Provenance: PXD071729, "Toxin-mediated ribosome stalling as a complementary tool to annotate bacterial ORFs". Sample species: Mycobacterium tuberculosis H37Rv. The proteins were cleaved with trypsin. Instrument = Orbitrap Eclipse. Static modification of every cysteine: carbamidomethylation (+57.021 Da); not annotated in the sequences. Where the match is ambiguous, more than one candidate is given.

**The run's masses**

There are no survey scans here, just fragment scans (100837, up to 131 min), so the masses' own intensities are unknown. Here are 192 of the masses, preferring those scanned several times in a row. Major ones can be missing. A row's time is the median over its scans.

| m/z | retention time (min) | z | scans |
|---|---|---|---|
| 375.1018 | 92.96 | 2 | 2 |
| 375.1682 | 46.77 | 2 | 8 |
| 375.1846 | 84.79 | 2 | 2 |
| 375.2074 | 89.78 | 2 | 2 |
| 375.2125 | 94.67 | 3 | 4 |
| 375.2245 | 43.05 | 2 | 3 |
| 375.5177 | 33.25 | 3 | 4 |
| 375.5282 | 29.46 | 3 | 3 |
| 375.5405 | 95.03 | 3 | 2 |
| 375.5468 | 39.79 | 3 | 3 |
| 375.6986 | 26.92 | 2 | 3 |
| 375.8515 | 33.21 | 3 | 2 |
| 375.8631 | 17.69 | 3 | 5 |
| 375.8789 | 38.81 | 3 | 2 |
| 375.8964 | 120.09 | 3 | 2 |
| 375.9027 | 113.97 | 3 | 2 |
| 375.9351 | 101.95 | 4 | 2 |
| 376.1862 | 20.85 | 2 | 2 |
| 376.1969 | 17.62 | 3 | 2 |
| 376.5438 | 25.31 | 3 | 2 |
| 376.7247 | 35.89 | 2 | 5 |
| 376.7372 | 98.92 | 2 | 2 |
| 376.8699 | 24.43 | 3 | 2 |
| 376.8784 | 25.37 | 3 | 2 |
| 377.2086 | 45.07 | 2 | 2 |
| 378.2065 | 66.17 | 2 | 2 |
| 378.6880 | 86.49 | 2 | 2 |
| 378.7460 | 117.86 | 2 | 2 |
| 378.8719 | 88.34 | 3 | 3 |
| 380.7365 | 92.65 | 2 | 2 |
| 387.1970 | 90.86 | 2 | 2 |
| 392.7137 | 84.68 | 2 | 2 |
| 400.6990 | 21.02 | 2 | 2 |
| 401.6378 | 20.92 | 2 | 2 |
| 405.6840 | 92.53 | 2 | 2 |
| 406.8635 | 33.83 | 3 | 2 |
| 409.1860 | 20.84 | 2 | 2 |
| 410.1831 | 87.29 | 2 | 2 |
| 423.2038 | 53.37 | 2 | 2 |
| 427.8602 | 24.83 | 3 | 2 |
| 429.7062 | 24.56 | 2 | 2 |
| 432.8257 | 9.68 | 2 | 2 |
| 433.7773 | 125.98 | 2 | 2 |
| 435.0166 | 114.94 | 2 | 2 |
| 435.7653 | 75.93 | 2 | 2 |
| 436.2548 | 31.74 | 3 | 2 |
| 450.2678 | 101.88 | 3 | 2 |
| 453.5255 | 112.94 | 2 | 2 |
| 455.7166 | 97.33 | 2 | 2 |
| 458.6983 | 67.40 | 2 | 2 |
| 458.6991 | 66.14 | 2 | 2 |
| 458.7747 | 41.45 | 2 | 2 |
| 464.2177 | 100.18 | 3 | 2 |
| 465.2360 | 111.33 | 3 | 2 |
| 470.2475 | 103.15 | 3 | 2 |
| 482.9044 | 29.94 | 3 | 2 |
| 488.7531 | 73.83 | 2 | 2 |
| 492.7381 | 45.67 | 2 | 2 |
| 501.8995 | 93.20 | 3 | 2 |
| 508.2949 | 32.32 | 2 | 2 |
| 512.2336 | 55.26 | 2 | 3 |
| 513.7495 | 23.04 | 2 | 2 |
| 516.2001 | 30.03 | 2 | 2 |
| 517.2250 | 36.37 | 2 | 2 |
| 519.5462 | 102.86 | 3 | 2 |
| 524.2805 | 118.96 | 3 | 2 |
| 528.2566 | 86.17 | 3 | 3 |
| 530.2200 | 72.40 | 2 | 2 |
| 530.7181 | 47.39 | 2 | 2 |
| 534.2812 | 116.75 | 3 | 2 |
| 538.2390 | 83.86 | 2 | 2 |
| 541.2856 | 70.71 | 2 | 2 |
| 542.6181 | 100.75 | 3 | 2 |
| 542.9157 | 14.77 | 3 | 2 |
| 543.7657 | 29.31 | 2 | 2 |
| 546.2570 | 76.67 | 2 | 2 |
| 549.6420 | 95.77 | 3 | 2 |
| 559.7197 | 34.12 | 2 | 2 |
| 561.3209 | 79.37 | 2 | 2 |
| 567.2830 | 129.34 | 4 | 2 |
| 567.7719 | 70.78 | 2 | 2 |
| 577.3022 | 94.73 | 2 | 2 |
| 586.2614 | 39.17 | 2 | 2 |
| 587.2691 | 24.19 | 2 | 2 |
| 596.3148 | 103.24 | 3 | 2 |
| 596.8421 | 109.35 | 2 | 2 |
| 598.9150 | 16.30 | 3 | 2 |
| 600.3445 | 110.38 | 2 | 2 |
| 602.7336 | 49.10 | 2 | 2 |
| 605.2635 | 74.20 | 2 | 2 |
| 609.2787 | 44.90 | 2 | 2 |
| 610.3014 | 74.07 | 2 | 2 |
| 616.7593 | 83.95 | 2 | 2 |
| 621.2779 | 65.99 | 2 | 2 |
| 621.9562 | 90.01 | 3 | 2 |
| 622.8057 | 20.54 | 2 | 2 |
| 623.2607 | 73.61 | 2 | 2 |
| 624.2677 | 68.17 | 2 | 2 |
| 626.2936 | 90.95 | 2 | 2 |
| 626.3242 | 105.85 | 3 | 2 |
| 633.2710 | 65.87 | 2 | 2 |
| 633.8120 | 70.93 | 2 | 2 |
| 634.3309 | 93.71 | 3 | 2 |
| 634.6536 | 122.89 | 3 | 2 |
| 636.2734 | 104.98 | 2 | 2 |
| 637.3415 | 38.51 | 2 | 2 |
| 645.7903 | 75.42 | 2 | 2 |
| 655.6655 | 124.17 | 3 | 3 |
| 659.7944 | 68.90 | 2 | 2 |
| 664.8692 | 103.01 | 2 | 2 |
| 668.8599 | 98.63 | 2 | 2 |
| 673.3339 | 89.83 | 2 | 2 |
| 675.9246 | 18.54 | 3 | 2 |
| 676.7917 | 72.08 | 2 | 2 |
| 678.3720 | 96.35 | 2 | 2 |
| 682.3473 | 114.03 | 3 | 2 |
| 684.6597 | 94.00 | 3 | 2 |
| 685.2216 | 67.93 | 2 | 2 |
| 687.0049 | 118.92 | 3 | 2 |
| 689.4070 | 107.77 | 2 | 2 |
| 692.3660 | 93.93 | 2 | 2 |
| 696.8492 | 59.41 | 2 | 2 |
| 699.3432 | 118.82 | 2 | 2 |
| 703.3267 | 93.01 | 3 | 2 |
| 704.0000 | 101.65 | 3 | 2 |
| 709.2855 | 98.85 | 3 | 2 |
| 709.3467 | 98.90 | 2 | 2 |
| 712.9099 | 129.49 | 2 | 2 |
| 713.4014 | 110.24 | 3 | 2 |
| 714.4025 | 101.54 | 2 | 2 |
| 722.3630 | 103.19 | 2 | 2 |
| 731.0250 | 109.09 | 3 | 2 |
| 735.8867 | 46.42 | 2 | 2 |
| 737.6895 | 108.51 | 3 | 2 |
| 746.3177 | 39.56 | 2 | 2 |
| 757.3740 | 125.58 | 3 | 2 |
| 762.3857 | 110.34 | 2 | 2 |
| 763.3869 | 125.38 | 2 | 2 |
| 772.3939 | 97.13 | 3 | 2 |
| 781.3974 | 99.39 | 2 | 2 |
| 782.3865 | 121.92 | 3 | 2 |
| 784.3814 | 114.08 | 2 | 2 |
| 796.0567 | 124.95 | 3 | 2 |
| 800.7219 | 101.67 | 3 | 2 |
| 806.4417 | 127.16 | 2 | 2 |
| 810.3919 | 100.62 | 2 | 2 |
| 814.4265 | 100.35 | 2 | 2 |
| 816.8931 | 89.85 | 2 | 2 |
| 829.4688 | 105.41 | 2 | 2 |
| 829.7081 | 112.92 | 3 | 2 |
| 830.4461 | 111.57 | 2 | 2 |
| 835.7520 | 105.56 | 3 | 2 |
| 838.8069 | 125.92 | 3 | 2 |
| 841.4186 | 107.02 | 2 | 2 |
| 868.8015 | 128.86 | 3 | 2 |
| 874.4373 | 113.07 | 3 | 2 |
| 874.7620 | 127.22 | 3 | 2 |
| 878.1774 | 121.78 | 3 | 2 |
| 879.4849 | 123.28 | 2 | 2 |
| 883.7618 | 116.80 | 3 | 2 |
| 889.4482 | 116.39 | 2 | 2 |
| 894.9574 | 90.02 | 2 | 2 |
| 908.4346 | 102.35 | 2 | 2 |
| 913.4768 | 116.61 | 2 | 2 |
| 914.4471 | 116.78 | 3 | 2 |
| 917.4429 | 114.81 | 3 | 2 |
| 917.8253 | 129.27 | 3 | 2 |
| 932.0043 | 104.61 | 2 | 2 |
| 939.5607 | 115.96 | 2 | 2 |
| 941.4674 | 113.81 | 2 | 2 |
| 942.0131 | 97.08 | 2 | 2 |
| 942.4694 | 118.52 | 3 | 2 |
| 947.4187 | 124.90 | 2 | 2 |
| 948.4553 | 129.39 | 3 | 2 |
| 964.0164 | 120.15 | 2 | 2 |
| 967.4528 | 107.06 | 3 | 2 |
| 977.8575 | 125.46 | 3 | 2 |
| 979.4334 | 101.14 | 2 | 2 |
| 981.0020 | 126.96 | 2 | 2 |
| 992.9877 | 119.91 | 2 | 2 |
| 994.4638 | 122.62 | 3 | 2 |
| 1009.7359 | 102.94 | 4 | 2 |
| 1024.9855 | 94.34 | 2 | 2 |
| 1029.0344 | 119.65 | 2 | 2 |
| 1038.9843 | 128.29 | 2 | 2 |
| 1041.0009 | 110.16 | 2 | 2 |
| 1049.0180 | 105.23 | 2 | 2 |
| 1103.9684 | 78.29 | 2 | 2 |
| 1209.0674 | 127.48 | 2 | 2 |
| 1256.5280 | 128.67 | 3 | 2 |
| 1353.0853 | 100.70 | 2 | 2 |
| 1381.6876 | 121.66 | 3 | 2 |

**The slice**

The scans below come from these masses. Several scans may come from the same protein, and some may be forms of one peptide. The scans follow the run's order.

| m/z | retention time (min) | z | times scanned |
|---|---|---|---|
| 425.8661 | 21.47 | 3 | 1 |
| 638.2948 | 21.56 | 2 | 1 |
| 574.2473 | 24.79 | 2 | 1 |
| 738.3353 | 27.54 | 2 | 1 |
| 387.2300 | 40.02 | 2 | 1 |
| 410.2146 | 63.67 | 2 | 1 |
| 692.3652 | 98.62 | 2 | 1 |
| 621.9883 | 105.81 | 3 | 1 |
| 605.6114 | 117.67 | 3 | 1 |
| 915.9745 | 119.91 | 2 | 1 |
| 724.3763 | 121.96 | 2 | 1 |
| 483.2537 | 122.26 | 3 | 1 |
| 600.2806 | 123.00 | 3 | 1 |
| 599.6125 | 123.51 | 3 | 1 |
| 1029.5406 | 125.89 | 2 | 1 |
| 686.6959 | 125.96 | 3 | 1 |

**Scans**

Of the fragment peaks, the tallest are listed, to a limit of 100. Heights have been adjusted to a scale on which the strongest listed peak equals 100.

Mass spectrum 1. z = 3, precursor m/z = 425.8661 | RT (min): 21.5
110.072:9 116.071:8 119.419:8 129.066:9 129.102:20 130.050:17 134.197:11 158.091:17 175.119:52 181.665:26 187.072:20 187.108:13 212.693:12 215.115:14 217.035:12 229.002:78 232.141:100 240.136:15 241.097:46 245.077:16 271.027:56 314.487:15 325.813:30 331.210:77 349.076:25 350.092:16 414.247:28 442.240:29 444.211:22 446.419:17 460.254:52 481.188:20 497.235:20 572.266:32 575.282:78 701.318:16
Fragment matches: y1 (175.119); y2 (232.141); y3 (331.210); y4 (460.254); y5 (575.282); b4 (444.211); b6 (572.266); b7 (701.318); y1-NH3 (158.091); y2-NH3 (215.115); y4-H2O (442.240); b2-H2O (240.136); b5-H2O (497.235); int(AG) (129.066); int(EG) (187.072); int(ED) (245.077)
Proposed peptide: KEGEAGEDEVGR - 0.99

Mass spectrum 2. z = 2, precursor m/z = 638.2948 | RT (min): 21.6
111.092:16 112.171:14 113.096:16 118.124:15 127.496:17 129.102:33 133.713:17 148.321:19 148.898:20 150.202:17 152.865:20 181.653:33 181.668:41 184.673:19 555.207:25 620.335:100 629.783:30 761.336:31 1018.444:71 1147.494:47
Fragment matches: y7 (761.336); y10 (1018.444); y11 (1147.494); parent-NH3^2 (629.783)
Proposed peptide: KEGEAGEDEVGR - 0.90

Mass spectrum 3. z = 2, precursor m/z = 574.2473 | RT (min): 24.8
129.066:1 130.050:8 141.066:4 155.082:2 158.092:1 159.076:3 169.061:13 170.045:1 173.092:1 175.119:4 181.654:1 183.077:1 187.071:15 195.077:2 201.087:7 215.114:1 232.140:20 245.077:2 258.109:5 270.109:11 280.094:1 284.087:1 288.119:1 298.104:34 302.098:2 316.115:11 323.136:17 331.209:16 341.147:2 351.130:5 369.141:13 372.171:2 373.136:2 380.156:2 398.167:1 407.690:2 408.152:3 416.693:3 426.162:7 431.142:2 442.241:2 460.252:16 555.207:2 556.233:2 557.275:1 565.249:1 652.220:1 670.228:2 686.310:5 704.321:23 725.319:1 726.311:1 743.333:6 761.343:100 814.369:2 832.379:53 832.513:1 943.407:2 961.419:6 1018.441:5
Relative to scan 1, this peptide measures about 128.10 Da lighter. The peaks in common include scan 1's y1, y2, y3 and y4. Shifted by that mass: scan 1's b4 to 316.115 (b3 here).
Fragment matches: y1 (175.119); y2 (232.140); y3 (331.209); y4 (460.252); y6 (704.321); y7 (761.343); y8 (832.379); y8^2 (416.693); y9 (961.419); y10 (1018.441); b2 (187.071); b3 (316.115); y1-NH3 (158.092); y2-NH3 (215.114); y4-H2O (442.241); y6-H2O (686.310); y7-H2O (743.333); y7-H2O^2 (372.171); y8-H2O (814.369); y8-H2O^2 (407.690); y9-H2O (943.407); b2-H2O (169.061); b3-H2O (298.104); b4-H2O (369.141); b5-H2O (426.162); b6-H2O (555.207); b7-H2O (670.228); a2 (159.076); a3 (288.119); int(AG) (129.066); int(EA-CO) (173.092); int(EA-H2O) (183.077); int(EA) (201.087); int(ED) (245.077); int(GEA) (258.109); int(GED-H2O) (284.087); int(GED) (302.098); int(AGED) (373.136); int(GEDE) (431.142)
Proposed peptide: EGEAGEDEVGR - 0.99

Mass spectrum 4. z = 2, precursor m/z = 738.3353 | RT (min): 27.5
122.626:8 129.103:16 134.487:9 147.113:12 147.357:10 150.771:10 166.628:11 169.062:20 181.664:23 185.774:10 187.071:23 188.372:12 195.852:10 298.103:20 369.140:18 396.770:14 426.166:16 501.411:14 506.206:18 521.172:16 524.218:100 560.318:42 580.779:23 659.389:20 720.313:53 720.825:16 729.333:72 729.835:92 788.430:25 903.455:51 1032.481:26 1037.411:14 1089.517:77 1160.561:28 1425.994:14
Against scan 3, this peptide measures about 328.18 Da heavier. The peaks in common include that scan's b2. Moved by the same mass: scan 3's y2 to 560.318 (y5 here), y3 to 659.389 (y6 here), y4 to 788.430 (y7 here), y6 to 1032.481 (y9 here), y7 to 1089.517 (y10 here).
Fragment matches: y1 (147.113); y5 (560.318); y6 (659.389); y7 (788.430); y8 (903.455); y9 (1032.481); y10 (1089.517); y11 (1160.561); y11^2 (580.779); b2 (187.071); y1-H2O (129.103); b2-H2O (169.062); b3-H2O (298.103); b4-H2O (369.140); b5-H2O (426.166); parent-H2O^2 (729.333); parent-NH3^2 (729.835)
Proposed peptide: EGEAGEDEVGRAEK - 0.99

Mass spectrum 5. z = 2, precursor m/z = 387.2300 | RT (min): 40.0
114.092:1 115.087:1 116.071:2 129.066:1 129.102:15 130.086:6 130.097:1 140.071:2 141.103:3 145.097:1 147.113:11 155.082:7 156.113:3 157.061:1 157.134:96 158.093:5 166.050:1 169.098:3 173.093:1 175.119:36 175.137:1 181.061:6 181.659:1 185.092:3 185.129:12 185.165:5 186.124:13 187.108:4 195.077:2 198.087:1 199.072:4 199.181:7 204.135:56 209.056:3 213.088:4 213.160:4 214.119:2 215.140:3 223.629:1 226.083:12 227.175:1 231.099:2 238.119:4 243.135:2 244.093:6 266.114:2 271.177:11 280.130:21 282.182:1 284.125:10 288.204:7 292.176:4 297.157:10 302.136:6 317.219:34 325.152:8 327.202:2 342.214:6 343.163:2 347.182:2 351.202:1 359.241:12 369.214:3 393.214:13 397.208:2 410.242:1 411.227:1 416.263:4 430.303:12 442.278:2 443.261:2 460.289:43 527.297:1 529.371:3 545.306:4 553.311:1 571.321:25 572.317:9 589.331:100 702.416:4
Fragment matches: y1 (175.119); y2 (288.204); y3 (359.241); y4 (460.289); y5 (589.331); y6 (702.416); b2 (185.129); y1-NH3 (158.093); y2-NH3 (271.177); y3-NH3 (342.214); y4-H2O (442.278); y4-NH3 (443.261); y5-H2O (571.321); b4-H2O (397.208); a2 (157.134); int(TA-CO) (145.097); int(TA-H2O) (155.082); int(TA) (173.093); int(ET-H2O) (213.088); int(IE-CO) (215.140); int(ET) (231.099); int(IE) (243.135); int(ETA-H2O) (284.125); int(ETA) (302.136)
Proposed peptide: AIETAIR - 0.99

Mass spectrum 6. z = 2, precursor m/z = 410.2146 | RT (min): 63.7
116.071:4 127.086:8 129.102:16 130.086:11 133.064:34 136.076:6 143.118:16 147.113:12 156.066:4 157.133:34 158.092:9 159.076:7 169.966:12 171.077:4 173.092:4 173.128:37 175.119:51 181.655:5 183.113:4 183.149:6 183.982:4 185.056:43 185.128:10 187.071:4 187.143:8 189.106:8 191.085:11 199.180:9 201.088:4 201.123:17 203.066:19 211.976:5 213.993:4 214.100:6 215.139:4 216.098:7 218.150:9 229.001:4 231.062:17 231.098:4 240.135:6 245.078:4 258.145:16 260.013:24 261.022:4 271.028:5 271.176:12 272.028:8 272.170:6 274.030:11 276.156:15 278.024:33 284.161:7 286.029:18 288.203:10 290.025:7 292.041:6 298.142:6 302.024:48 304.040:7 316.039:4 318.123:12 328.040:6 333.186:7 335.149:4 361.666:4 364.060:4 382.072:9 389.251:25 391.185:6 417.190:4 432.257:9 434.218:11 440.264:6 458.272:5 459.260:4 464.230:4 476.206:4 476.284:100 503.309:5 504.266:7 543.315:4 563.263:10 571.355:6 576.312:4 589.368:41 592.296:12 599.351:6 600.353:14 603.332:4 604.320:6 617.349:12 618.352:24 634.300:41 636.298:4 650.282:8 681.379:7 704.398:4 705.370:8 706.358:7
Fragment matches: y1 (175.119); y2 (288.203); y3 (389.251); y4 (476.284); y5 (589.368); y6 (704.398); b2 (231.062); y1-NH3 (158.092); y2-NH3 (271.176); y4-H2O (458.272); y4-NH3 (459.260); y5-H2O (571.355); a2 (203.066)
Proposed peptide: DDLSTIR - 0.99

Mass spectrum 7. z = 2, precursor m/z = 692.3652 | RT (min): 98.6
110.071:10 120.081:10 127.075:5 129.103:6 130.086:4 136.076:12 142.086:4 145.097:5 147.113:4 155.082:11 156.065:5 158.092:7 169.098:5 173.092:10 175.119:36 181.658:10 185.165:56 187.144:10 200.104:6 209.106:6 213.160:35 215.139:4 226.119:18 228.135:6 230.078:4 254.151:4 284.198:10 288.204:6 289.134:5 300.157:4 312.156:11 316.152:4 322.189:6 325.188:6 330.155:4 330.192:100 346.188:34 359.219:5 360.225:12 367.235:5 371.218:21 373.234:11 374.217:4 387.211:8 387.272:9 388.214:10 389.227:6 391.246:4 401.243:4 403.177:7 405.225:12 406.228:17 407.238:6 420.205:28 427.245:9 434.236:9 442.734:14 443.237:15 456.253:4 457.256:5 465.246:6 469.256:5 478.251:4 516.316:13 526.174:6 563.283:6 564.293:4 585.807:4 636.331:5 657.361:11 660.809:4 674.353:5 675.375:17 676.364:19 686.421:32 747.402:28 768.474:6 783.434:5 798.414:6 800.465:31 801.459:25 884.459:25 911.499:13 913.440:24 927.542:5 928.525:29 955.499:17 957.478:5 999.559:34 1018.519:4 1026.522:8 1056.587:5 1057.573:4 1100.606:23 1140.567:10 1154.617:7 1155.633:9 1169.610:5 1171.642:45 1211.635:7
Fragment matches: y1 (175.119); y4 (434.236); y5 (563.283); y6 (676.364); y7 (747.402); y8 (884.459); y8^2 (442.734); y9 (955.499); y9^2 (478.251); y11 (1169.610); b2 (215.139); y1-NH3 (158.092); b3-H2O (312.156); a2 (187.144); immonium H (110.071); y8^2 iso1 (443.237)
Proposed peptide: LTDVAHAIETGTR - 0.99
Probably mixed in: LVATAQNGLEVLR, 2+, precursor 692.40. Ions: b2 (213.160); b3 (284.198); y2 (288.204); y3 (387.272); y4 (516.316); y6 (686.421); y7 (800.465); y8 (928.525); y9 (999.559); y10 (1100.606); y11 (1171.642)

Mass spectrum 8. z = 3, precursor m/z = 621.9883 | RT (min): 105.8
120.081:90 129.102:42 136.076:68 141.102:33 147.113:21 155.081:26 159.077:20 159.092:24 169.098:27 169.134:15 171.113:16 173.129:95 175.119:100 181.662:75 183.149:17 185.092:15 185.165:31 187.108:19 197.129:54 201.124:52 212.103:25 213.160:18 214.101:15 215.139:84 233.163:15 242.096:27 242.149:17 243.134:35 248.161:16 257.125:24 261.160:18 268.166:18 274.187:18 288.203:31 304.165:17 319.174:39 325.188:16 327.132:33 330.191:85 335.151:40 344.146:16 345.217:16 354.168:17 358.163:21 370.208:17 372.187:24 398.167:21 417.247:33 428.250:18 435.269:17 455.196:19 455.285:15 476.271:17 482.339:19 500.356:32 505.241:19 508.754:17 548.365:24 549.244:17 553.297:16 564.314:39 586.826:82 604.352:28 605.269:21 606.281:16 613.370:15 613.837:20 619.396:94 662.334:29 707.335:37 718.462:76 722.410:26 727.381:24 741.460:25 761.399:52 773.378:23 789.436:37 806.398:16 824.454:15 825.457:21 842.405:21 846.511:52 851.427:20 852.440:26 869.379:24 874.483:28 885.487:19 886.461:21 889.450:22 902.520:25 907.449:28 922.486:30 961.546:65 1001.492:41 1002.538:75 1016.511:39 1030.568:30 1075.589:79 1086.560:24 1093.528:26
Fragment matches: y1 (175.119); y3 (319.174); y5 (505.241); y6 (606.281); y7 (707.335); y7^2 (354.168); y8 (806.398); y9 (907.449); y10 (1093.528); b2 (201.124); b14^2 (773.378); y9-H2O (889.450); a2 (173.129); immonium W (159.092)
Proposed peptide: TVVLDDKWTVTTADGSR - 0.99

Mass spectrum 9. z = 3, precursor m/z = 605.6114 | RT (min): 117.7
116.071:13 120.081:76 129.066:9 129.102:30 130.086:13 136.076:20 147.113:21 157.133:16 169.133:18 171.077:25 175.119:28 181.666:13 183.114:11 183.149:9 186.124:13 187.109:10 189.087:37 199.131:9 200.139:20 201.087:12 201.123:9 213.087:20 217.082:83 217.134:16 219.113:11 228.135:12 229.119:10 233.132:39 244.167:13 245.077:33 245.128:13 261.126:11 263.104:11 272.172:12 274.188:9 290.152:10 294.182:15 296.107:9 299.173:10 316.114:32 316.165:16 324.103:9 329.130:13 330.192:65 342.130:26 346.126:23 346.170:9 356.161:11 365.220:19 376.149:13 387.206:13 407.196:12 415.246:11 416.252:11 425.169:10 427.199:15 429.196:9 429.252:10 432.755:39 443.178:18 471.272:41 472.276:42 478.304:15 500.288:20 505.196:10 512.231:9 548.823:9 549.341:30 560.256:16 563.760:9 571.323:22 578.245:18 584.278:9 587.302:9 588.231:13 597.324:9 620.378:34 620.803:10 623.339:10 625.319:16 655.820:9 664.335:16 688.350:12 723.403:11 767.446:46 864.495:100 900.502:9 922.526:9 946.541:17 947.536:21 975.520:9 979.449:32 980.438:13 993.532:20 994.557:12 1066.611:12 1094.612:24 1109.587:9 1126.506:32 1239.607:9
Fragment matches: y1 (147.113); y3 (407.196); y5 (664.335); y8 (979.449); y9 (1126.506); y9^2 (563.760); y10 (1239.607); y11^2 (655.820); b2 (261.126); b3 (376.149); b4 (505.196); y1-H2O (129.102); y1-NH3 (130.086); b6-CH4SO (625.319); a2 (233.132); parent-CH4SO^3 (584.278); immonium F (120.081)
Proposed peptide: M[Oxidation]IDEALFDAEEKMEK - 0.99

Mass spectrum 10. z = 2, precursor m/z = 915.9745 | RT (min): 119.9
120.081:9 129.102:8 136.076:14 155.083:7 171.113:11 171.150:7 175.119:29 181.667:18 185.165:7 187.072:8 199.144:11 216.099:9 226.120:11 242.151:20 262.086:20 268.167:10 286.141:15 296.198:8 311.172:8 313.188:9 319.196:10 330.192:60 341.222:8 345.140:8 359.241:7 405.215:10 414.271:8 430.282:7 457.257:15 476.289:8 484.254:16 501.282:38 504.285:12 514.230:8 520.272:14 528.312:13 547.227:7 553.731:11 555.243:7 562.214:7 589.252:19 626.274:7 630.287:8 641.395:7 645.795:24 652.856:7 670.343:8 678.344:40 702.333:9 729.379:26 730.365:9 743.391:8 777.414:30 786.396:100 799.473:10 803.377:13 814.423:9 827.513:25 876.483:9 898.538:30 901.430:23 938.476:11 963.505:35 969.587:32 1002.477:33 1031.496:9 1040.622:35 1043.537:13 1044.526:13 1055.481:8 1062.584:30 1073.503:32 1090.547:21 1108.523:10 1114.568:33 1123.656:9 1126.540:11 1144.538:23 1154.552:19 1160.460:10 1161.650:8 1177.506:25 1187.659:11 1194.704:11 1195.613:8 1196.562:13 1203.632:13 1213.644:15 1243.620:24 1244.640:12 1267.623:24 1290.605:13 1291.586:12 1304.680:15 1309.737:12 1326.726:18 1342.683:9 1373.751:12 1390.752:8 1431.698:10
Fragment matches: y1 (175.119); y3 (359.241); y4 (430.282); y9 (827.513); y11 (969.587); y12 (1040.622); y13 (1187.659); b3 (216.099); b4 (345.140); y13-CH4SO (1123.656); y14-CH4SO (1194.704); b6-H2O (555.243); b7-H2O (626.274)
Proposed peptide: SAGELDAM[Oxidation]AAAGAVVAAALR - 0.90
Probably mixed in: GLAYVLVAEDGTLGGPVAK, 2+, precursor 915.50. Ions: b2 (171.113); b3 (242.151); b4 (405.215); y4 (414.271); b5 (504.285); y6 (528.312); y7 (641.395); y9 (799.473); y11 (1043.537); y13 (1213.644); y14 (1326.726)

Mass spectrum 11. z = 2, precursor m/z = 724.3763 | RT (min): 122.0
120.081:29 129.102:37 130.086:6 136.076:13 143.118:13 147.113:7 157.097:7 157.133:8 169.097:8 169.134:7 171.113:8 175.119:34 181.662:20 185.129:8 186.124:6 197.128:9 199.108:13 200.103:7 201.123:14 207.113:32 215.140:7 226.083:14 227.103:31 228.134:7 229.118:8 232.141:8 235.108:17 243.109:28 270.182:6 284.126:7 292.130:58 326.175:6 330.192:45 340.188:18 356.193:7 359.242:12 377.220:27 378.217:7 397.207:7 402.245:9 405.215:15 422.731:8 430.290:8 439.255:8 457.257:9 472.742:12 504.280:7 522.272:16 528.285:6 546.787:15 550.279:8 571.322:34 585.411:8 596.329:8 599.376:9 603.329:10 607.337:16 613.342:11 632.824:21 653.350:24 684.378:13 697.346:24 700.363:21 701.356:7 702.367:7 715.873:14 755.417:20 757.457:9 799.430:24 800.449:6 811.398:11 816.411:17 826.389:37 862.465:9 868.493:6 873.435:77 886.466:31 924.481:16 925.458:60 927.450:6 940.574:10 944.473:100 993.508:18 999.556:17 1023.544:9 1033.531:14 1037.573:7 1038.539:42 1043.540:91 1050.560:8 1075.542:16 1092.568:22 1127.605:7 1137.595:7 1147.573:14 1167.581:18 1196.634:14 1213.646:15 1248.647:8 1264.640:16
Fragment matches: y1 (175.119); y2 (232.141); y4 (402.245); y6 (596.329); y7 (653.350); y8 (816.411); y9 (873.435); y10 (944.473); y10^2 (472.742); y11 (1043.540); y11^2 (522.272); y13 (1213.646); b2 (235.108); b3 (292.130); b4 (405.215); b5 (504.280); y10-NH3 (927.450); y13-NH3 (1196.634); a2 (207.113); a4 (377.220); parent-NH3^2 (715.873); int(GIV) (270.182); immonium F (120.081); immonium Y (136.076)
Proposed peptide: SFGIVAGYGGHGIGR - 0.99
Probably mixed in: GVADGKPADLVNFSVEPDIAR, 3+, precursor 724.04. Ions: b2 (157.097); b3 (228.134); y3 (359.242); y5 (571.322); y6 (700.363); y7 (799.430); b9 (811.398); y8 (886.466); b10 (924.481); b11 (1023.544); y9 (1033.531); b12 (1137.595); y10 (1147.573)

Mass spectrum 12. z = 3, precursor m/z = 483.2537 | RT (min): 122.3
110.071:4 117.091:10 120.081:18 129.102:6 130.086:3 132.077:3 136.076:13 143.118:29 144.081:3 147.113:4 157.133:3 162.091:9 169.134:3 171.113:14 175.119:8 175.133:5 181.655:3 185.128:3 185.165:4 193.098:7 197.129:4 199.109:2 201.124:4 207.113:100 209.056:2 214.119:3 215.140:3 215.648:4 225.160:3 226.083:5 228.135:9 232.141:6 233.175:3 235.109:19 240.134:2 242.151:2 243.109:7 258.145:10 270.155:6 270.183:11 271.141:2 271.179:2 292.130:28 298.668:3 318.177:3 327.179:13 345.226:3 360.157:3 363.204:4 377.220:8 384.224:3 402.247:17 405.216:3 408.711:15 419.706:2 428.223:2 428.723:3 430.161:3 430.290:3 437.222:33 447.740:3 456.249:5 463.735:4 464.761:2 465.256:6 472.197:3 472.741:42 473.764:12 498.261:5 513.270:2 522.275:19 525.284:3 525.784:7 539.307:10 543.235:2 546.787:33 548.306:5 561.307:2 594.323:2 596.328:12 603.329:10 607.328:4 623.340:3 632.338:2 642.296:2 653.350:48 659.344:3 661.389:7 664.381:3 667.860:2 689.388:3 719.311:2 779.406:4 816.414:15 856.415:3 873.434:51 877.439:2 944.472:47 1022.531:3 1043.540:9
Same neutral mass as scan 11, at another charge and at about the same time. The peaks in common include that scan's y6, y7, y8, y9, y10, y10^2, y11 and y11^2.
Fragment matches: y1 (175.119); y2 (232.141); y3 (345.226); y4 (402.247); y5 (539.307); y5^2 (270.155); y6 (596.328); y6^2 (298.668); y7 (653.350); y7^2 (327.179); y8 (816.414); y8^2 (408.711); y9 (873.434); y9^2 (437.222); y10 (944.472); y10^2 (472.741); y11 (1043.540); y11^2 (522.275); y13^2 (607.328); b2 (235.109); b3 (292.130); b4 (405.216); b7 (632.338); y9-NH3 (856.415); a2 (207.113); a4 (377.220); int(GI-CO) (143.118); int(GI) (171.113); int(VAG) (228.135); int(GIV) (270.183); immonium H (110.071); immonium F (120.081); immonium Y (136.076)
Proposed peptide: SFGIVAGYGGHGIGR - 0.99

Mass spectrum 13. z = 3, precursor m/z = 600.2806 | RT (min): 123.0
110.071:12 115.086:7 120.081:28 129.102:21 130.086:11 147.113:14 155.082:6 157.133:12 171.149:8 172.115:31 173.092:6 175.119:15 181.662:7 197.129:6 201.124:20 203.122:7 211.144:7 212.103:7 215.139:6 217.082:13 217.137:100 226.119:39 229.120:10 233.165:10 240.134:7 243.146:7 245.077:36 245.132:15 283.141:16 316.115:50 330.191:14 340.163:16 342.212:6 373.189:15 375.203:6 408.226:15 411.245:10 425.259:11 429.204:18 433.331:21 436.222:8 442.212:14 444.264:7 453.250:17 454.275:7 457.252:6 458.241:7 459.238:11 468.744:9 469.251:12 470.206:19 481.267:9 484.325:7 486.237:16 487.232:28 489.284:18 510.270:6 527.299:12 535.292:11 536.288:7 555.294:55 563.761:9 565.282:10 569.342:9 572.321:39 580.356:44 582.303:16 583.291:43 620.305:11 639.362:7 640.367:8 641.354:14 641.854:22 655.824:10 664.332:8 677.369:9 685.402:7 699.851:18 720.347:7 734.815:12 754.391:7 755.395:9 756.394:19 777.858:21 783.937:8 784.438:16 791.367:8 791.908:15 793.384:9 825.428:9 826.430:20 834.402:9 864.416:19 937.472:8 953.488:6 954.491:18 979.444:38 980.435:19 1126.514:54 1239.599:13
Compared with scan 9, this peptide measures about 15.99 Da lighter. The peaks in common include that scan's y1, y5, y8, y9, y9^2, y10 and y11^2. Shifted by that mass: that scan's b2 to 245.132.
Fragment matches: y1 (147.113); y4 (535.292); y5 (664.332); y6 (793.384); y7 (864.416); y8 (979.444); y9 (1126.514); y9^2 (563.761); y10 (1239.599); y10^2 (620.305); y11^2 (655.824); y12^2 (720.347); y13^2 (777.858); y14^2 (834.402); b2 (245.132); y1-H2O (129.102); y1-NH3 (130.086); a2 (217.137); int(DEA) (316.115); int(IDEA) (429.204); immonium F (120.081)
Proposed peptide: MIDEALFDAEEKMEK - 0.99
Probably mixed in: MLQADGIFFR, 2+, precursor 599.31. Ions: y1 (175.119); b3 (373.189); y5 (639.362); y6 (754.391); y7 (825.428); y8 (953.488)

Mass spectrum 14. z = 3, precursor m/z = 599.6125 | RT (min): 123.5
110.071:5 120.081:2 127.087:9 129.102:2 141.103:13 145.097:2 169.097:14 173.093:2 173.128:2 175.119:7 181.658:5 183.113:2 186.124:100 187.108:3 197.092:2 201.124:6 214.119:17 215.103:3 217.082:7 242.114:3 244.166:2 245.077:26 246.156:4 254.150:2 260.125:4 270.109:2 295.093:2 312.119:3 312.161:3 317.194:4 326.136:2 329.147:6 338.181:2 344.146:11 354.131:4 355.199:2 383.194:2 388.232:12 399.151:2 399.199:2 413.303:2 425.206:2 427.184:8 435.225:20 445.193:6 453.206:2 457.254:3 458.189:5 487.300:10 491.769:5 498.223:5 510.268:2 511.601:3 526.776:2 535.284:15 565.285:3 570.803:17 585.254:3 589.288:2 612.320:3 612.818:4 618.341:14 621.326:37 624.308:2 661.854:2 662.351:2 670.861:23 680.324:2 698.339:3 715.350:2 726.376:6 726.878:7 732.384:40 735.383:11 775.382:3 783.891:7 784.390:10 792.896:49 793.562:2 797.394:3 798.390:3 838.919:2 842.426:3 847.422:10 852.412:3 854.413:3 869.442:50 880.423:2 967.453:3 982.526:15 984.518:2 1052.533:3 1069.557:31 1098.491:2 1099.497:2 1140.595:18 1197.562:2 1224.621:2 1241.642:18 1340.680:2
Fragment matches: y1 (175.119); y5 (457.254); y8 (797.394); y8^2 (399.199); y3-NH3 (312.161); immonium H (110.071); immonium F (120.081)
Proposed peptide: QMHMDPFLPNEGAPGR - 0.60; another sequence or form - 0.40
Probably mixed in: NVDEVTASLHNMVAAAR, 3+, precursor 599.97. Ions: b2 (214.119); y2 (246.156); y3 (317.194); b3 (329.147); y4 (388.232); b4 (458.189); y5 (487.300); y6 (618.341); y7 (732.384); y8 (869.442); y9 (982.526); y10 (1069.557); y11 (1140.595); y12 (1241.642)

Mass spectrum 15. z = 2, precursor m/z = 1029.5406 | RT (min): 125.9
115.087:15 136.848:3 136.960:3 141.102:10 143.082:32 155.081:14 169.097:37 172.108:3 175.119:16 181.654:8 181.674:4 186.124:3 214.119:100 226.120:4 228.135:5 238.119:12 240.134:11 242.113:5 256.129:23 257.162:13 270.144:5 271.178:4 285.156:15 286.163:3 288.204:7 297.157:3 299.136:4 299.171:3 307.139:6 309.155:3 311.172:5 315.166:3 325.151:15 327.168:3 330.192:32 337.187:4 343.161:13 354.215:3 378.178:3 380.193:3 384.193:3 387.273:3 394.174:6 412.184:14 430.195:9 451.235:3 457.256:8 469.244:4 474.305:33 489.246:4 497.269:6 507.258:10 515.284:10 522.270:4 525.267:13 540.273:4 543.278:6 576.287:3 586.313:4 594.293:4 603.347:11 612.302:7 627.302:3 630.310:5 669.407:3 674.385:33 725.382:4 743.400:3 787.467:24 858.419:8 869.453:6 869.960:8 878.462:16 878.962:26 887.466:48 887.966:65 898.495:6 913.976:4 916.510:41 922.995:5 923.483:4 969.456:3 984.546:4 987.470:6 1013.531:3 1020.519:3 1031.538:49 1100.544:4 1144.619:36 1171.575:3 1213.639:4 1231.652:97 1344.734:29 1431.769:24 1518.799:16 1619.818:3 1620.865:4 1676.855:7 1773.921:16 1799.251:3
Fragment matches: y1 (175.119); y2 (288.204); y3 (387.273); y4 (474.305); y5 (603.347); y6 (674.385); y7 (787.467); y8 (916.510); y9 (1031.538); y10 (1144.619); y11 (1231.652); y12 (1344.734); y13 (1431.769); y14 (1518.799); y17 (1773.921); y17^2 (887.466); b2 (143.082); b3 (214.119); b4 (285.156); b7 (540.273); y2-NH3 (271.178); y8-H2O (898.495); y9-H2O (1013.531); y11-H2O (1213.639); y17-H2O^2 (878.462); y18-H2O^2 (913.976); b7-H2O (522.270); a2 (115.087); a3 (186.124); a4 (257.162); int(AP-CO) (141.102); int(PG) (155.081); int(AP) (169.097); int(APG) (226.120); int(PGT-H2O) (238.119); int(AAP) (240.134); int(PGT) (256.129); int(AAPG) (297.157); int(AAAP) (311.172); int(APGT) (327.168); int(PGTS) (343.161); int(PGTSS) (430.195); int(PGTSSL) (543.278); y17-H2O^2 iso1 (878.962); y17^2 iso1 (887.966)
Proposed peptide: AAAAPGTSSLSLDEIAESVIR - 0.99

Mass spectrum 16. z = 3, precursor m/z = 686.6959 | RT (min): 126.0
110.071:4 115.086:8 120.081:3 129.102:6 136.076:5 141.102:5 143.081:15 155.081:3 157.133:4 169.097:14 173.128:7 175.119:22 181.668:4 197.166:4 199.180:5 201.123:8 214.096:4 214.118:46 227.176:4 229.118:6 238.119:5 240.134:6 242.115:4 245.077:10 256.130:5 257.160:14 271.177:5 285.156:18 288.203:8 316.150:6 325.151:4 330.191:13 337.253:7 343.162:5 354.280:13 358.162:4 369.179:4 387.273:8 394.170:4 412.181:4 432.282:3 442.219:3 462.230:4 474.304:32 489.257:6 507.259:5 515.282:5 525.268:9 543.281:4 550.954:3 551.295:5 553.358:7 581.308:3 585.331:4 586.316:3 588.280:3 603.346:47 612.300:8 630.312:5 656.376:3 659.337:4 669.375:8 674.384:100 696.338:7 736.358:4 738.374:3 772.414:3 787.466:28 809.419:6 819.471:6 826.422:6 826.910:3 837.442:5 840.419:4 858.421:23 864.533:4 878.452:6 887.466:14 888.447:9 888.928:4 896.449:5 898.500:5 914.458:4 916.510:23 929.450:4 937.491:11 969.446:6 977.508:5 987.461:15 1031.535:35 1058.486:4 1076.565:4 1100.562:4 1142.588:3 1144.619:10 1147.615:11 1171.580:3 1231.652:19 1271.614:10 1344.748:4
The same neutral mass as scan 15, in a different charge state and at about the same time. Recurring here: that scan's y6, y7, y8, y9, y10, y11, y12 and y17^2.
Fragment matches: y1 (175.119); y2 (288.203); y3 (387.273); y4 (474.304); y5 (603.346); y6 (674.384); y7 (787.466); y8 (916.510); y9 (1031.535); y10 (1144.619); y11 (1231.652); y12 (1344.748); y17^2 (887.466); b2 (143.081); b3 (214.118); b4 (285.156); b11 (914.458); b14 (1271.614); y2-NH3 (271.177); y5-H2O (585.331); y5-NH3 (586.316); y6-H2O (656.376); y8-H2O (898.500); y17-H2O^2 (878.452); b9-H2O (696.338); b10-H2O (809.419); b11-H2O (896.449); a2 (115.086); a4 (257.160); int(AP-CO) (141.102); int(PG) (155.081); int(AP) (169.097); int(SL-CO) (173.128); int(SL) (201.123); int(LD) (229.118); int(PGT-H2O) (238.119); int(AAP) (240.134); int(DE) (245.077); int(PGT) (256.130); int(SLD) (316.150); int(PGTS) (343.162); int(LDE) (358.162); int(PGTSSL) (543.281)
Proposed peptide: AAAAPGTSSLSLDEIAESVIR - 0.99

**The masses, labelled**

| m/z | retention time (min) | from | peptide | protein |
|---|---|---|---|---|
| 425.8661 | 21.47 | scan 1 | KEGEAGEDEVGR | frr |
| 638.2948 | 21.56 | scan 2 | KEGEAGEDEVGR | frr |
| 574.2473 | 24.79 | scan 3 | EGEAGEDEVGR | frr |
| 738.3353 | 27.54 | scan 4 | EGEAGEDEVGRAEK | frr |
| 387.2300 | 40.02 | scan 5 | AIETAIR | frr |
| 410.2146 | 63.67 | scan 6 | DDLSTIR | frr |
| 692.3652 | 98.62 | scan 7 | LTDVAHAIETGTR | map-1 |
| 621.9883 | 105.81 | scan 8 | TVVLDDKWTVTTADGSR | map-1 |
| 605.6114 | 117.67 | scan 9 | M[Oxidation]IDEALFDAEEKMEK | frr |
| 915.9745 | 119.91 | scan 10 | SAGELDAM[Oxidation]AAAGAVVAAALR | map-1 |
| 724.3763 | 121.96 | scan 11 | SFGIVAGYGGHGIGR | map-1 |
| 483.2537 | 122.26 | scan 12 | SFGIVAGYGGHGIGR | map-1 |
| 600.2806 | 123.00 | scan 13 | MIDEALFDAEEKMEK | frr |
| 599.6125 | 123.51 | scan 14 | QMHMDPFLPNEGAPGR (uncertain) | map-1, if the peptide is right |
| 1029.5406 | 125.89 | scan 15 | AAAAPGTSSLSLDEIAESVIR | map-1 |
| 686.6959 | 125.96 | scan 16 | AAAAPGTSSLSLDEIAESVIR | map-1 |

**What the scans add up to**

- Scans 1, 2, 3, 4, 5, 6, 9 and 13: 6 peptides of Ribosome-recycling factor (frr, P9WGY1). These scans cover residues 1-15, 22-28, 77-83 and 144-158 of its 185 residues.
- Scans 7, 8, 10, 11, 12, 15 and 16: 5 peptides of Methionine aminopeptidase 1 (map-1, P9WK21). These scans cover residues 17-36, 40-60, 155-167, 176-190 and 229-245 of its 266 residues. Scan 14 may belong here too.